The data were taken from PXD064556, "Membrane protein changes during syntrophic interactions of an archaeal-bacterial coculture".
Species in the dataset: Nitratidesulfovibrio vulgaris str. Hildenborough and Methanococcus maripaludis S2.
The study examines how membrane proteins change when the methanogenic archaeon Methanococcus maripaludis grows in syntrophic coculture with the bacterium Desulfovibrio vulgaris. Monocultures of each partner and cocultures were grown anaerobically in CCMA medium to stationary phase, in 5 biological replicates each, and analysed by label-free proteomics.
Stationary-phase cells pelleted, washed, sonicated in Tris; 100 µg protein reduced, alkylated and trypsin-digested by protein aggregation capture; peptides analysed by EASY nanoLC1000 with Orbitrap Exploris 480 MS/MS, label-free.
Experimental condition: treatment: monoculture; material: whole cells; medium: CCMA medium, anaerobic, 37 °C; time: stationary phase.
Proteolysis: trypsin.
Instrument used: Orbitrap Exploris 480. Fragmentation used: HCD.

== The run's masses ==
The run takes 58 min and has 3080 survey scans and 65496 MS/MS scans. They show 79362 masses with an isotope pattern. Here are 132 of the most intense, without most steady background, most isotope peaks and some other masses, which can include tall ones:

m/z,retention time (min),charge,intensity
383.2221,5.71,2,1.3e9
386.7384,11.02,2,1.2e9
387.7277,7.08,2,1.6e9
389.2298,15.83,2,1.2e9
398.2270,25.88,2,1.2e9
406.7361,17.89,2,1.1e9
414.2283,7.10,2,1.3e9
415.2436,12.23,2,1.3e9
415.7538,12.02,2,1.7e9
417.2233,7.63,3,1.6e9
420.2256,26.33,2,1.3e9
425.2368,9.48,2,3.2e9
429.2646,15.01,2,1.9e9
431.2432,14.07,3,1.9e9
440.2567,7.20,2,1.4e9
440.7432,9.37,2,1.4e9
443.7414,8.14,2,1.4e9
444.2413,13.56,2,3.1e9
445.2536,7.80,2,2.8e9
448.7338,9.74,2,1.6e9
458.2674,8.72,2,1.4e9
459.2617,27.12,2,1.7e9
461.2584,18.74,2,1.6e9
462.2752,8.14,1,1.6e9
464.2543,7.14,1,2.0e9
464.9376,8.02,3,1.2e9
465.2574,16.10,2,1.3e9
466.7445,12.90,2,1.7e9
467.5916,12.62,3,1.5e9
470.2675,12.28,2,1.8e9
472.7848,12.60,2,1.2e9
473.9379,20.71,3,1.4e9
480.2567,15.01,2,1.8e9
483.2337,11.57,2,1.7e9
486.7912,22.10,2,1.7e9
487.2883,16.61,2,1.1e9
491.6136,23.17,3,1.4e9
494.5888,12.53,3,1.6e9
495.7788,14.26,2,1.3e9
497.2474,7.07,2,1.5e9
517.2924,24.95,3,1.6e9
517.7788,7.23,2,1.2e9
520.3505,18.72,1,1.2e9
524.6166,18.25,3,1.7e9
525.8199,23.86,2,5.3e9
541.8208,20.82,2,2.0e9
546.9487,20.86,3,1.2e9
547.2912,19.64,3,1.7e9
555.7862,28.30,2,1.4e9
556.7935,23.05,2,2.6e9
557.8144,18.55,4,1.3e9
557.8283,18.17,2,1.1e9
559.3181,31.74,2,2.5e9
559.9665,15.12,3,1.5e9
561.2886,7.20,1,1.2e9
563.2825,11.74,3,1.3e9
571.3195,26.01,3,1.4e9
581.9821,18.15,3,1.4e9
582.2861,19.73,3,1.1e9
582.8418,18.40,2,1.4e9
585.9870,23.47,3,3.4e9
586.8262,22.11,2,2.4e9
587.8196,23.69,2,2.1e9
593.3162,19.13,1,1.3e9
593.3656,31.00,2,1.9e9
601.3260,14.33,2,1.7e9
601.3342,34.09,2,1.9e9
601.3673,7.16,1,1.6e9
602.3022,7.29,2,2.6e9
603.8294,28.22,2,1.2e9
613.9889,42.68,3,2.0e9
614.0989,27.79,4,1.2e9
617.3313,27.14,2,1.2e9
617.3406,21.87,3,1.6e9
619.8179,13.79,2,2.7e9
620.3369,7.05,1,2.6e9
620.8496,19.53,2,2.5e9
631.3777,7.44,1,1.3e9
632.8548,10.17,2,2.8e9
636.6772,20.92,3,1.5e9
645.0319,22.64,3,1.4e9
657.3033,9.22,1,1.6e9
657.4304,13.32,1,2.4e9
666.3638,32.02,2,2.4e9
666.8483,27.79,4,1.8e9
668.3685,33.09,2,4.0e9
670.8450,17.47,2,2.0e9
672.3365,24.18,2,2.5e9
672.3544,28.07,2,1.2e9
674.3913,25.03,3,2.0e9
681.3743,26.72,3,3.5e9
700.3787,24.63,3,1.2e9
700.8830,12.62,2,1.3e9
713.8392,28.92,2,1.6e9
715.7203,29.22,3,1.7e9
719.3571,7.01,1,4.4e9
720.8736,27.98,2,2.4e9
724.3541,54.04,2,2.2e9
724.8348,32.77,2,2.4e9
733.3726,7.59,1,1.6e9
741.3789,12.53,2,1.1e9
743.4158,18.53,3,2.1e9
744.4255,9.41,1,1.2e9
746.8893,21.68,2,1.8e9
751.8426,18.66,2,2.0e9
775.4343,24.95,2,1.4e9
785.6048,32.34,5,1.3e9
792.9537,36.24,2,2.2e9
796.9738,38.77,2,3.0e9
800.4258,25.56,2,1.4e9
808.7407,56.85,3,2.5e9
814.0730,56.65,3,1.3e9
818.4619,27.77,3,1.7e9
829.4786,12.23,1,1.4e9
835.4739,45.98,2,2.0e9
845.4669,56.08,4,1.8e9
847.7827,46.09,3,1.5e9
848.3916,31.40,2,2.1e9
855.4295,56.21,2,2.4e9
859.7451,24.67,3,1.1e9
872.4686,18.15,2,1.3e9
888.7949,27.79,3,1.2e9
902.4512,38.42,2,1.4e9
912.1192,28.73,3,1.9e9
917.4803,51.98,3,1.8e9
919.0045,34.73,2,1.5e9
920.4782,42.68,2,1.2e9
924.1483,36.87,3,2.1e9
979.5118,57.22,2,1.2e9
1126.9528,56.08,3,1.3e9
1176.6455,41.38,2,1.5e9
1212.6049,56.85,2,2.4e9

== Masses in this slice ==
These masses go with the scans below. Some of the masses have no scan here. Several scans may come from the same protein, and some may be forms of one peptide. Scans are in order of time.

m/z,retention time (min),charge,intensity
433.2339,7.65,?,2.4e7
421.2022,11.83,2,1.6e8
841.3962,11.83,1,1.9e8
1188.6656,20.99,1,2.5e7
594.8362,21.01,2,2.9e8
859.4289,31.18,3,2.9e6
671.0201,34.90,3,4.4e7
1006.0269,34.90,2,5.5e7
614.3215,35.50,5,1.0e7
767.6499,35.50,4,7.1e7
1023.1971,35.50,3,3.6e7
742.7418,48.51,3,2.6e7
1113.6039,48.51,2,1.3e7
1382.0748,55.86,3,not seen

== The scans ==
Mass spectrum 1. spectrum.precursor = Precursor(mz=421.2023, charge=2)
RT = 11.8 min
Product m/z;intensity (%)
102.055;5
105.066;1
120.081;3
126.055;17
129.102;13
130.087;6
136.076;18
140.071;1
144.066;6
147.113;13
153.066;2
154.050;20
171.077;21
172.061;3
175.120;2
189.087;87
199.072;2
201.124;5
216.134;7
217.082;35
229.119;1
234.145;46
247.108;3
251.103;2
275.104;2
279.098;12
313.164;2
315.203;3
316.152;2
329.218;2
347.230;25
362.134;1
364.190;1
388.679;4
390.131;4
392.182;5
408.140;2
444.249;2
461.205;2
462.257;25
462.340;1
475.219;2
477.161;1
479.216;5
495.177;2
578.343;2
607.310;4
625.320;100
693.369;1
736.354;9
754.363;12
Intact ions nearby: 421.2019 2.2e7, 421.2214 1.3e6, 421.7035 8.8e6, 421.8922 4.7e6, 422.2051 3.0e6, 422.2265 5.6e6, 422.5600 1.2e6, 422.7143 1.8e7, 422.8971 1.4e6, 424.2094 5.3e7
Peak labels:
147.113: y1 +K
234.145: y2 +S
347.230: y3 +I
462.257: y4 +D
625.320: y5 +Y
313.164: y5^2
754.363: y6 +E
217.082: b2 +SE
495.177: b4 +YD
129.102: y1-18
130.087: y1-17
216.134: y2-18
329.218: y3-18
444.249: y4-18
607.310: y5-18
736.354: y6-18
199.072: b2-18
362.134: b3-18
477.161: b4-18
189.087: a2
201.124: int IS
229.119: int DI
251.103: int YD-28
279.098: int YD
316.152: int DIS
390.131: int EYD-18
392.182: int YDI
408.140: int EYD
479.216: int YDIS
102.055: immonium E
136.076: immonium Y
Proposed peptide: SEYDISK (0.99)
From: Phosphoribosylaminoimidazole-succinocarboxamide synthase (purC, Q6LZT3)

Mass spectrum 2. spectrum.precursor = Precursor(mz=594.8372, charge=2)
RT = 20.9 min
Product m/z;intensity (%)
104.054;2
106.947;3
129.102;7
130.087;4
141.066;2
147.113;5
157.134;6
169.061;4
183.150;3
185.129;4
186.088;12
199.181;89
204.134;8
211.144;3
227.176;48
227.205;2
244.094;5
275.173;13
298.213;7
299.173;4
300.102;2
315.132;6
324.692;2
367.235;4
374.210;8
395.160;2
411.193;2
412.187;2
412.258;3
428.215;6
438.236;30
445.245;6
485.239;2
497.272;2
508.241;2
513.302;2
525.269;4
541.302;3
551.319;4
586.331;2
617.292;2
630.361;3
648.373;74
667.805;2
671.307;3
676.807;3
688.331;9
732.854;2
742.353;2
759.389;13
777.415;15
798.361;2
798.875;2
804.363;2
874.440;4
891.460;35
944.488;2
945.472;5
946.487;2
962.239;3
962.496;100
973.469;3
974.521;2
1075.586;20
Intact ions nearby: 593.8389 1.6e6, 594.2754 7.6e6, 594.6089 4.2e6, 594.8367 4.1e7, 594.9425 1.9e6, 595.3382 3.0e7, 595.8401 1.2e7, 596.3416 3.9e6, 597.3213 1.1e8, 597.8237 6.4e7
Peak labels:
147.113: y1 +K
204.134: y2 +G
275.173: y3 +A
438.236: y4 +Y
551.319: y5 +I
648.373: y6 +P
324.692: y6^2
777.415: y7 +E
891.460: y8 +N
962.496: y9 +A
1075.586: y10 +L
227.176: b2 +IL
298.213: b3 +A
412.258: b4 +N
541.302: b5 +E
129.102: y1-18
130.087: y1-17
874.440: y8-17
944.488: y9-18
945.472: y9-17
199.181: a2
513.302: a5
157.134: int LA-28
183.150: int PI-28
185.129: int LA
186.088: int AN
211.144: int PI
244.094: int NE
299.173: int LAN
315.132: int ANE
374.210: int PIY
412.187: int ANEP
428.215: int LANE
445.245: int PIYA
Proposed peptide: ILANEPIYAGK (0.99)
From: Phosphoribosylaminoimidazole-succinocarboxamide synthase (purC, Q6LZT3)

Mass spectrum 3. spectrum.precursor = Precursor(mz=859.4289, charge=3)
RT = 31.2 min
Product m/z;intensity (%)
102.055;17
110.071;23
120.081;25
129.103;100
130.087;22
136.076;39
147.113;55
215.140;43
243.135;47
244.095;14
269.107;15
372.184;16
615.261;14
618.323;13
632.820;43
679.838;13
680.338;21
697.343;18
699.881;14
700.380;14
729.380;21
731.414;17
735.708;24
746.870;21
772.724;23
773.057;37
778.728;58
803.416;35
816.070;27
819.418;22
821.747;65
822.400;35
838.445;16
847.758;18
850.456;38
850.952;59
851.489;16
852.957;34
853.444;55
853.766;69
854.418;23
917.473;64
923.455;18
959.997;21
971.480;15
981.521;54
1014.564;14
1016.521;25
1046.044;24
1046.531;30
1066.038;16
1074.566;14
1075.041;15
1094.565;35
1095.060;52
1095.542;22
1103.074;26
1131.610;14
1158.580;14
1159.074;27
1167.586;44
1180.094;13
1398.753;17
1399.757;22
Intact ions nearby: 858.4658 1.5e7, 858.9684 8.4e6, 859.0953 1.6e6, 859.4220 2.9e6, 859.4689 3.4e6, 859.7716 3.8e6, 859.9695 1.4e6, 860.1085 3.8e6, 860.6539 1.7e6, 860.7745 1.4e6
Peak labels:
147.113: y1 +K
618.323: y7
731.414: y8 +I
632.820: y12^2
697.343: y13^2 +E
746.870: y14^2 +V
803.416: y15^2 +L
852.957: y16^2 +V
917.473: y17^2 +E
981.521: y18^2 +K
1046.044: y19^2 +E
1103.074: y20^2 +N
735.708: y20^3
1167.586: y21^2 +E
778.728: y21^3
821.747: y22^3 +E
243.135: b2 +IE
372.184: b3 +E
615.261: b5 +NE
971.480: b8 +KEV
923.455: b15^2
1066.038: b18^2 +ITA
1180.094: b21^2 +GNG
129.103: y1-18
130.087: y1-17
1094.565: y20-17^2
1158.580: y21-18^2
1159.074: y21-17^2
215.140: a2
853.444: prec-18^3
853.766: prec-17^3
244.095: int EN
102.055: immonium E
120.081: immonium F
1095.060: y20-17^2+i
Proposed peptide: IEENEKEVLVEFRDDITAGNGAK (0.90)
From: Phosphoribosylaminoimidazole-succinocarboxamide synthase (purC, Q6LZT3)

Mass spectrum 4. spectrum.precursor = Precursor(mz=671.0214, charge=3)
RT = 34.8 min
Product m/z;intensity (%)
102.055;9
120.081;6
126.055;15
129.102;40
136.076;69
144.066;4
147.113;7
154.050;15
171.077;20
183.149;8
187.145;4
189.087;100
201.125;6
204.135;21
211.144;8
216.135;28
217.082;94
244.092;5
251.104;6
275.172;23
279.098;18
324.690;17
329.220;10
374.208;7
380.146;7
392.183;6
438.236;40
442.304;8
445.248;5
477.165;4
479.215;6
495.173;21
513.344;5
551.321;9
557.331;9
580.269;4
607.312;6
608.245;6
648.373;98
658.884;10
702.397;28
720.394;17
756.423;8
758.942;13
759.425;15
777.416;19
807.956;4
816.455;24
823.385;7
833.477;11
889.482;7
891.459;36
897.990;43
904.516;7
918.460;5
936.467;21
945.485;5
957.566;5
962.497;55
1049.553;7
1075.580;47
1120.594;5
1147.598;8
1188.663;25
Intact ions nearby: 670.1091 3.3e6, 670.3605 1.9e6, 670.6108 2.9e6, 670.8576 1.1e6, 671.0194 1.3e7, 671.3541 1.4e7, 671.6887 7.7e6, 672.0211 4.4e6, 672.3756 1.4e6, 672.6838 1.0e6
Compared with scan 2, this peptide measures about 822.38 Da heavier. The peaks in common include scan 2's y4, y5, y6, y6^2, y7, y8, y9 and y10. Moved by the same mass: scan 2's b2 to 1049.553 (b9 here), b3 to 1120.594 (b10 here).
Peak labels:
147.113: y1 +K
204.135: y2 +G
275.172: y3 +A
438.236: y4 +Y
551.321: y5 +I
648.373: y6 +P
324.690: y6^2
777.416: y7 +E
891.459: y8 +N
962.497: y9 +A
1075.580: y10 +L
1188.663: y11 +I
658.884: y12^2 +K
702.397: y13^2 +S
758.942: y14^2 +I
816.455: y15^2 +D
897.990: y16^2 +Y
217.082: b2 +SE
380.146: b3 +Y
495.173: b4 +D
823.385: b7 +ISK
936.467: b8 +I
1049.553: b9 +L
1120.594: b10 +A
129.102: y1-18
889.482: y16-17^2
477.165: b4-18
918.460: b8-18
189.087: a2
183.149: int PI-28
201.125: int IS
211.144: int PI
216.135: int SK
244.092: int NE
251.104: int YD-28
279.098: int YD
329.220: int ISK
374.208: int PIY
392.183: int YDI
442.304: int ISKI
445.248: int PIYA
479.215: int YDIS
102.055: immonium E
136.076: immonium Y
Proposed peptide: SEYDISKILANEPIYAGK (0.99)
From: Phosphoribosylaminoimidazole-succinocarboxamide synthase (purC, Q6LZT3)

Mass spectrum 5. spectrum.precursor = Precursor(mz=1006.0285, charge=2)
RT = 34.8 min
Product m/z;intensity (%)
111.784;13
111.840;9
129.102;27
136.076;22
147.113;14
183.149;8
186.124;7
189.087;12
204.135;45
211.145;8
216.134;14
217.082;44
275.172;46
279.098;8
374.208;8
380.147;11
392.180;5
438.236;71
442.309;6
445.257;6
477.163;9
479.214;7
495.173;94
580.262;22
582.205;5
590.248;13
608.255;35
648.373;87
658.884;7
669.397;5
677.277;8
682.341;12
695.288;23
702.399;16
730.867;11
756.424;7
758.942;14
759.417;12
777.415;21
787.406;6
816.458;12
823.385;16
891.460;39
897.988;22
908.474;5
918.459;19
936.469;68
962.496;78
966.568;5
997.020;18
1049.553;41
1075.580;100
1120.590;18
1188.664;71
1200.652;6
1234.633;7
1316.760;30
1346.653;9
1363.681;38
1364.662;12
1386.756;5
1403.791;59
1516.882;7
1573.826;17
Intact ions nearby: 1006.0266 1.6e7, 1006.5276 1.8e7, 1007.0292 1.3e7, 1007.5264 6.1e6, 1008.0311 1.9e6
The same neutral mass as scan 4, in a different charge state and at about the same time. Shared peaks include scan 4's y9, y10, y11, y12^2, y13^2, y14^2, y15^2 and y16^2.
Peak labels:
147.113: y1 +K
204.135: y2 +G
275.172: y3 +A
438.236: y4 +Y
648.373: y6 +PI
777.415: y7 +E
891.460: y8 +N
962.496: y9 +A
1075.580: y10 +L
1188.664: y11 +I
1316.760: y12 +K
658.884: y12^2
1403.791: y13 +S
702.399: y13^2
1516.882: y14 +I
758.942: y14^2
816.458: y15^2 +D
897.988: y16^2 +Y
217.082: b2 +SE
380.147: b3 +Y
495.173: b4 +D
608.255: b5 +I
695.288: b6 +S
823.385: b7 +K
936.469: b8 +I
1049.553: b9 +L
1120.590: b10 +A
1234.633: b11 +N
1363.681: b12 +E
682.341: b12^2
730.867: b13^2 +P
1573.826: b14 +I
787.406: b14^2
129.102: y1-18
186.124: y2-18
1386.756: y13-17
477.163: b4-18
590.248: b5-18
677.277: b6-18
918.459: b8-18
1346.653: b12-17
189.087: a2
580.262: a5
908.474: a8
997.020: prec-18^2
183.149: int PI-28
211.145: int PI
216.134: int SK
279.098: int YD
374.208: int PIY
392.180: int YDI
479.214: int YDIS
136.076: immonium Y
Proposed peptide: SEYDISKILANEPIYAGK (0.99)
From: Phosphoribosylaminoimidazole-succinocarboxamide synthase (purC, Q6LZT3)

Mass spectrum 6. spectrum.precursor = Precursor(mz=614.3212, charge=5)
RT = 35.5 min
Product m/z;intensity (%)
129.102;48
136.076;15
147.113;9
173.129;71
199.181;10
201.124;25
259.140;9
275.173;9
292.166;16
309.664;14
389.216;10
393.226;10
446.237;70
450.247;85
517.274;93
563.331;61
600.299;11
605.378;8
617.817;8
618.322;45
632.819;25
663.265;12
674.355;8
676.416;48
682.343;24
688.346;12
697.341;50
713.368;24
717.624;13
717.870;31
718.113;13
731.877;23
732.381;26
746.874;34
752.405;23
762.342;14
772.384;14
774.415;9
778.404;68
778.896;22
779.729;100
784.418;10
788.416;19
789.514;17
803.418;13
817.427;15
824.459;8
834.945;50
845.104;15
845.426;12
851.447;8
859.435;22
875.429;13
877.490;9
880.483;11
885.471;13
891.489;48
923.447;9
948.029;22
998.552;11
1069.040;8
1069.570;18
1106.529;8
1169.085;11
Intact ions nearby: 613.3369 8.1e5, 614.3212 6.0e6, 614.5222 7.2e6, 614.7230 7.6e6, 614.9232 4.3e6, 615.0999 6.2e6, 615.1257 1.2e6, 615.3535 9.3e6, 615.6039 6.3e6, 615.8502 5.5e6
Against scan 3, the neutral mass is about 491.30 Da heavier. Recurring here: that scan's y1, y7, y12^2, y13^2, y14^2 and y15^2. Shifted by that mass, divided by the ion's charge: scan 3's b15^2 to 1169.085 (b19^2 here).
Peak labels:
147.113: y1 +K
275.173: y3 +GA
389.216: y4 +N
446.237: y5 +G
517.274: y6 +A
259.140: y6^2
618.322: y7 +T
309.664: y7^2
632.819: y12^2
697.341: y13^2 +E
746.874: y14^2 +V
803.418: y15^2 +L
859.435: y23^3
201.124: b2 +SI
1106.529: b9
617.817: b10^2 +K
682.343: b11^2 +E
731.877: b12^2 +V
788.416: b13^2 +L
1169.085: b19^2
779.729: b19^3
817.427: b20^3 +I
129.102: y1-18
173.129: a2
292.166: int YK
136.076: immonium Y
732.381: b12^2+i
Proposed peptide: SIYKIEENEKEVLVEFRDDITAGNGAK (0.99)
From: Phosphoribosylaminoimidazole-succinocarboxamide synthase (purC, Q6LZT3)
Likely interfering peptide: SPSTDKGVILAKENDILLIGFAR, charge 4, m/z 615.10; its peaks: y3 393.226, y4 450.247, y5 563.331, y6 676.416, b8 772.384, b9 885.471, b10 998.552

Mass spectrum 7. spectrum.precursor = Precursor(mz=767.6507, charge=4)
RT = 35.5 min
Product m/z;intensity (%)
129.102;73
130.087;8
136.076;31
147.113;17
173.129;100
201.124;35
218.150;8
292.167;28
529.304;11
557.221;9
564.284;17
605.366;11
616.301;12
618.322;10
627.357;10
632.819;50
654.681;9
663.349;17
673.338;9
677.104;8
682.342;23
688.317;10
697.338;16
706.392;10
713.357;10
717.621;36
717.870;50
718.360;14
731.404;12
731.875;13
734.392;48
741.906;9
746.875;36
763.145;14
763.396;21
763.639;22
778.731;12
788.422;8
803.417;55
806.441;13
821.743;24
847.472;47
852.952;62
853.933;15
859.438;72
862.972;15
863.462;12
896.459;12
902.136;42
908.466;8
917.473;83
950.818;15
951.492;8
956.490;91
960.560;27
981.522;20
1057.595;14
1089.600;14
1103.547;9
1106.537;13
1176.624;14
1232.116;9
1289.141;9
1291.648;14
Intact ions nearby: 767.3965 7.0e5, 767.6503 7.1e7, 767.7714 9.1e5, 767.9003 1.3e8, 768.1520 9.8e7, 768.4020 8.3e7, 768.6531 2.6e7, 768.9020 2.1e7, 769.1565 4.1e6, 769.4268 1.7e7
Same neutral mass as scan 6, in a different charge state and at about the same time. Recurring here: that scan's b13^2, y1, y7, y12^2, y13^2, y14^2, y15^2 and y23^3.
Peak labels:
147.113: y1 +K
218.150: y2 +A
618.322: y7
731.404: y8 +I
632.819: y12^2
697.338: y13^2 +E
746.875: y14^2 +V
803.417: y15^2 +L
852.952: y16^2 +V
917.473: y17^2 +E
981.522: y18^2 +K
654.681: y18^3
778.731: y21^3 +ENE
1232.116: y22^2 +E
821.743: y22^3
859.438: y23^3 +I
902.136: y24^3 +K
956.490: y25^3 +Y
717.621: y25^4
201.124: b2 +SI
605.366: b5 +YKI
863.462: b7 +EE
1106.537: b9 +NE
682.342: b11^2 +KE
731.875: b12^2 +V
788.422: b13^2 +L
950.818: b25^3
129.102: y1-18
130.087: y1-17
908.466: y17-18^2
673.338: b11-18^2
173.129: a2
763.145: prec-18^4
763.396: prec-17^4
292.167: int YK
136.076: immonium Y
717.870: y25^4+i
763.639: prec-17^4+i
Proposed peptide: SIYKIEENEKEVLVEFRDDITAGNGAK (0.99)
From: Phosphoribosylaminoimidazole-succinocarboxamide synthase (purC, Q6LZT3)

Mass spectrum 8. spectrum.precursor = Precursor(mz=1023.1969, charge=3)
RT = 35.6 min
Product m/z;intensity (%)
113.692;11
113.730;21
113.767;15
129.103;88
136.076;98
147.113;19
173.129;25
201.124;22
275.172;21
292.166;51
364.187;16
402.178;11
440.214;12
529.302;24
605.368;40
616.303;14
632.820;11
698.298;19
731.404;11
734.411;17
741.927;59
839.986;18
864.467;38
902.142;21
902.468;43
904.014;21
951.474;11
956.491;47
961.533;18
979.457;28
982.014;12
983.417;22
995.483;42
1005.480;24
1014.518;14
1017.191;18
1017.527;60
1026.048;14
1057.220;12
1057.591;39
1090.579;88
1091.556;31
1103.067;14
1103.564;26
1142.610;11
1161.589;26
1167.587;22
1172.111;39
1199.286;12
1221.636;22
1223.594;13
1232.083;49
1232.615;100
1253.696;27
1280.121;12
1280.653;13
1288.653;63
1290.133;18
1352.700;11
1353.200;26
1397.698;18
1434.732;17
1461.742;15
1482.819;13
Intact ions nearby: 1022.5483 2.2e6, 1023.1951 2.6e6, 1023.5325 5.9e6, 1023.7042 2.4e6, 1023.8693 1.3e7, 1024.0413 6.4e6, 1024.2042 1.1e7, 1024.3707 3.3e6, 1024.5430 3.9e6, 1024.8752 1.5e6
The same neutral mass as scan 6, in a different charge state and at about the same time. Shared peaks include scan 6's b2, y1, y3 and y12^2.
Peak labels:
147.113: y1 +K
275.172: y3 +GA
731.404: y8
632.820: y12^2
1103.067: y20^2
1167.587: y21^2 +E
1288.653: y23^2 +IE
1352.700: y24^2 +K
956.491: y25^3 +Y
201.124: b2 +SI
364.187: b3 +Y
605.368: b5 +KI
734.411: b6 +E
902.468: b15^2
129.103: y1-18
1223.594: y22-17^2
173.129: a2
1017.191: prec-18^3
1017.527: prec-17^3
136.076: immonium Y
1103.564: y20^2+i
1353.200: y24^2+i
Proposed peptide: SIYKIEENEKEVLVEFRDDITAGNGAK (0.90)
From: Phosphoribosylaminoimidazole-succinocarboxamide synthase (purC, Q6LZT3)

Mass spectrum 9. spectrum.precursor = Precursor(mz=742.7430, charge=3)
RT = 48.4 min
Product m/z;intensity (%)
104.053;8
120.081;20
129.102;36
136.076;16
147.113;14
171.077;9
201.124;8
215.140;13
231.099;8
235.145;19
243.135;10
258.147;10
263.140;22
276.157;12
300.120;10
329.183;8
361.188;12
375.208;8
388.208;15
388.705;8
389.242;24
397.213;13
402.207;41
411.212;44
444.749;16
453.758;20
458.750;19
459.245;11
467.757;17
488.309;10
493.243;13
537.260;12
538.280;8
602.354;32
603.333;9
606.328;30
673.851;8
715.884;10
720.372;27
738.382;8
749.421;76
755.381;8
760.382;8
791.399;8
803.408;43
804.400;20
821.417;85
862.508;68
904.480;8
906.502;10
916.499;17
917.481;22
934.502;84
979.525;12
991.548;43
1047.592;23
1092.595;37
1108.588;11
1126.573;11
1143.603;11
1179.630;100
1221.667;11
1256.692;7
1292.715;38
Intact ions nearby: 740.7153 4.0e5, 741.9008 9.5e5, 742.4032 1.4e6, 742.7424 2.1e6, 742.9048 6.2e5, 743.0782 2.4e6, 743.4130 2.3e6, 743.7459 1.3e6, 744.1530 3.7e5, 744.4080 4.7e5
Peak labels:
147.113: y1 +K
276.157: y2 +E
389.242: y3 +L
488.309: y4 +V
602.354: y5 +N
749.421: y6 +F
862.508: y7 +L
991.548: y8 +E
1092.595: y9 +T
1179.630: y10 +S
1292.715: y11 +I
493.243: b5
606.328: b6 +L
720.372: b7 +N
821.417: b8 +T
411.212: b8^2
934.502: b9 +L
467.757: b9^2
1047.592: b10 +I
129.102: y1-18
258.147: y2-18
803.408: b8-18
804.400: b8-17
402.207: b8-18^2
916.499: b9-18
917.481: b9-17
458.750: b9-18^2
459.245: b9-17^2
673.851: b13-18^2
906.502: a9
201.124: int IS
215.140: int TL
231.099: int TE
243.135: int EL
329.183: int LNT
361.188: int FNV
120.081: immonium F
136.076: immonium Y
Proposed peptide: SGKGYLNTLISTELFNVLEK (0.99)
From: Phosphoribosylaminoimidazole-succinocarboxamide synthase (purC, Q6LZT3)

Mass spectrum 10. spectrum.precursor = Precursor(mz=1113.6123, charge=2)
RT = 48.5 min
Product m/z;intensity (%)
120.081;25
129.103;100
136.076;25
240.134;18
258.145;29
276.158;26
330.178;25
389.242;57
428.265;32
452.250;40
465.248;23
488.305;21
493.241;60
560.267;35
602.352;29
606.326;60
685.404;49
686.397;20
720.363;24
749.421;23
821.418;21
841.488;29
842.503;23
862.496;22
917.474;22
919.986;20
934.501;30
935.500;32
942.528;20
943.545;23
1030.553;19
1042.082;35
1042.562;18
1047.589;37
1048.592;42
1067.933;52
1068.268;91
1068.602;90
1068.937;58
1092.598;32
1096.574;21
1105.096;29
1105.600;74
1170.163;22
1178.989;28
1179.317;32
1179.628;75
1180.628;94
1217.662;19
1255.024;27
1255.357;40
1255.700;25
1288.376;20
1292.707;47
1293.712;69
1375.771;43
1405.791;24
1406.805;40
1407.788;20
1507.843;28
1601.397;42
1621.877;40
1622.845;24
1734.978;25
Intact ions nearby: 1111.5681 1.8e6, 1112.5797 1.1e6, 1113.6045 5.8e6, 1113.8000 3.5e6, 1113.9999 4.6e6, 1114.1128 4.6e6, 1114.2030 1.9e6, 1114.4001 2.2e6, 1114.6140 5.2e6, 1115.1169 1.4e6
Same neutral mass as scan 9, in a different charge state and at about the same time. The peaks in common include scan 9's y3, y4, y5, y6, y7, y9, y10 and y11.
Peak labels:
276.158: y2 +EK
389.242: y3 +L
488.305: y4 +V
602.352: y5 +N
749.421: y6 +F
862.496: y7 +L
1092.598: y9 +TE
1179.628: y10 +S
1292.707: y11 +I
1405.791: y12 +L
330.178: b4
493.241: b5 +Y
606.326: b6 +L
720.363: b7 +N
821.418: b8 +T
934.501: b9 +L
1047.589: b10 +I
129.103: y1-18
258.145: y2-18
917.474: b9-17
1030.553: b10-17
1217.662: b12-18
465.248: a5
1105.096: prec-17^2
120.081: immonium F
136.076: immonium Y
935.500: b9+i
1048.592: b10+i
1105.600: prec-17^2+i
1180.628: y10+i
1293.712: y11+i
1406.805: y12+i
Proposed peptide: SGKGYLNTLISTELFNVLEK (0.99)
From: Phosphoribosylaminoimidazole-succinocarboxamide synthase (purC, Q6LZT3)

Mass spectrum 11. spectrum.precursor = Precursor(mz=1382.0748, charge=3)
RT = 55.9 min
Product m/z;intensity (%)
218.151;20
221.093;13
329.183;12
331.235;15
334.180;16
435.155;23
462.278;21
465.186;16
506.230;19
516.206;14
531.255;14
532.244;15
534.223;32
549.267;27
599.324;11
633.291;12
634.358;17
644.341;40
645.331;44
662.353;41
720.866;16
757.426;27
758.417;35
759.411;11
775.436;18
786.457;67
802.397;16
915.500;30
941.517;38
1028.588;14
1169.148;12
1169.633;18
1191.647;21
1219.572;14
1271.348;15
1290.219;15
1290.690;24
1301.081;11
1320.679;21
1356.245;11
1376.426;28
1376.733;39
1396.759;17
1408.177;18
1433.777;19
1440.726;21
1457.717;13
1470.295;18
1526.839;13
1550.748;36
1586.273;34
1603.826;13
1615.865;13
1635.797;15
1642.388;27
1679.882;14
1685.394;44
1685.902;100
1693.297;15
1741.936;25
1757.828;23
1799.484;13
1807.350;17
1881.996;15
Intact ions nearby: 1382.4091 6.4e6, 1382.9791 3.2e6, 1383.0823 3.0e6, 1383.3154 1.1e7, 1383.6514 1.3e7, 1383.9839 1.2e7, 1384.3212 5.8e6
Peak labels:
218.151: y2 +AK
331.235: y3 +I
462.278: y4 +M
786.457: y7 +PNI
915.500: y8 +E
1028.588: y9 +I
1191.647: y10 +Y
1320.679: y11 +E
1433.777: y12 +I
1881.996: y16
941.517: y16^2
1169.148: y20^2
1290.219: y22^2 +LE
1396.759: y24^2 +NV
1470.295: y25^2 +F
1526.839: y26^2 +L
1685.394: y29^2 +STE
1741.936: y30^2 +I
221.093: b2 +GY
334.180: b3 +L
549.267: b5 +NT
662.353: b6 +L
775.436: b7 +I
1356.245: b24^2
1679.882: b29^2
531.255: b5-18
532.244: b5-17
644.341: b6-18
645.331: b6-17
757.426: b7-18
758.417: b7-17
1290.690: b23-18^2
634.358: a6
329.183: int LNT
1685.902: y29^2+i
Proposed peptide: GYLNTLISTELFNVLEKNNVPTHLIEYIEPNIMIAK (0.99)
From: Phosphoribosylaminoimidazole-succinocarboxamide synthase (purC, Q6LZT3)

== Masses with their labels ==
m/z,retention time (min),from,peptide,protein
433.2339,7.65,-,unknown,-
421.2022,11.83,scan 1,SEYDISK,purC
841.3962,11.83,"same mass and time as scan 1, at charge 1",SEYDISK,purC
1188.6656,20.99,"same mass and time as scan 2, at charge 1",ILANEPIYAGK,purC
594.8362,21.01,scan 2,ILANEPIYAGK,purC
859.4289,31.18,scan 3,IEENEKEVLVEFRDDITAGNGAK,purC
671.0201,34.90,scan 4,SEYDISKILANEPIYAGK,purC
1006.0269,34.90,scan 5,SEYDISKILANEPIYAGK,purC
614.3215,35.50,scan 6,SIYKIEENEKEVLVEFRDDITAGNGAK,purC
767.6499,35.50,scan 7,SIYKIEENEKEVLVEFRDDITAGNGAK,purC
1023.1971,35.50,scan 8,SIYKIEENEKEVLVEFRDDITAGNGAK,purC
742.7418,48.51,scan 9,SGKGYLNTLISTELFNVLEK,purC
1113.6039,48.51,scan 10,SGKGYLNTLISTELFNVLEK,purC
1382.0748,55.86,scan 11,GYLNTLISTELFNVLEKNNVPTHLIEYIEPNIMIAK,purC

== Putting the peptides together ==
- Scans 1, 2, 3, 4, 5, 6, 7, 8, 9, 10 and 11: 7 peptides of Phosphoribosylaminoimidazole-succinocarboxamide synthase (purC, Q6LZT3). These scans cover residues 2-19, 22-48 and 53-91 of its 246 residues.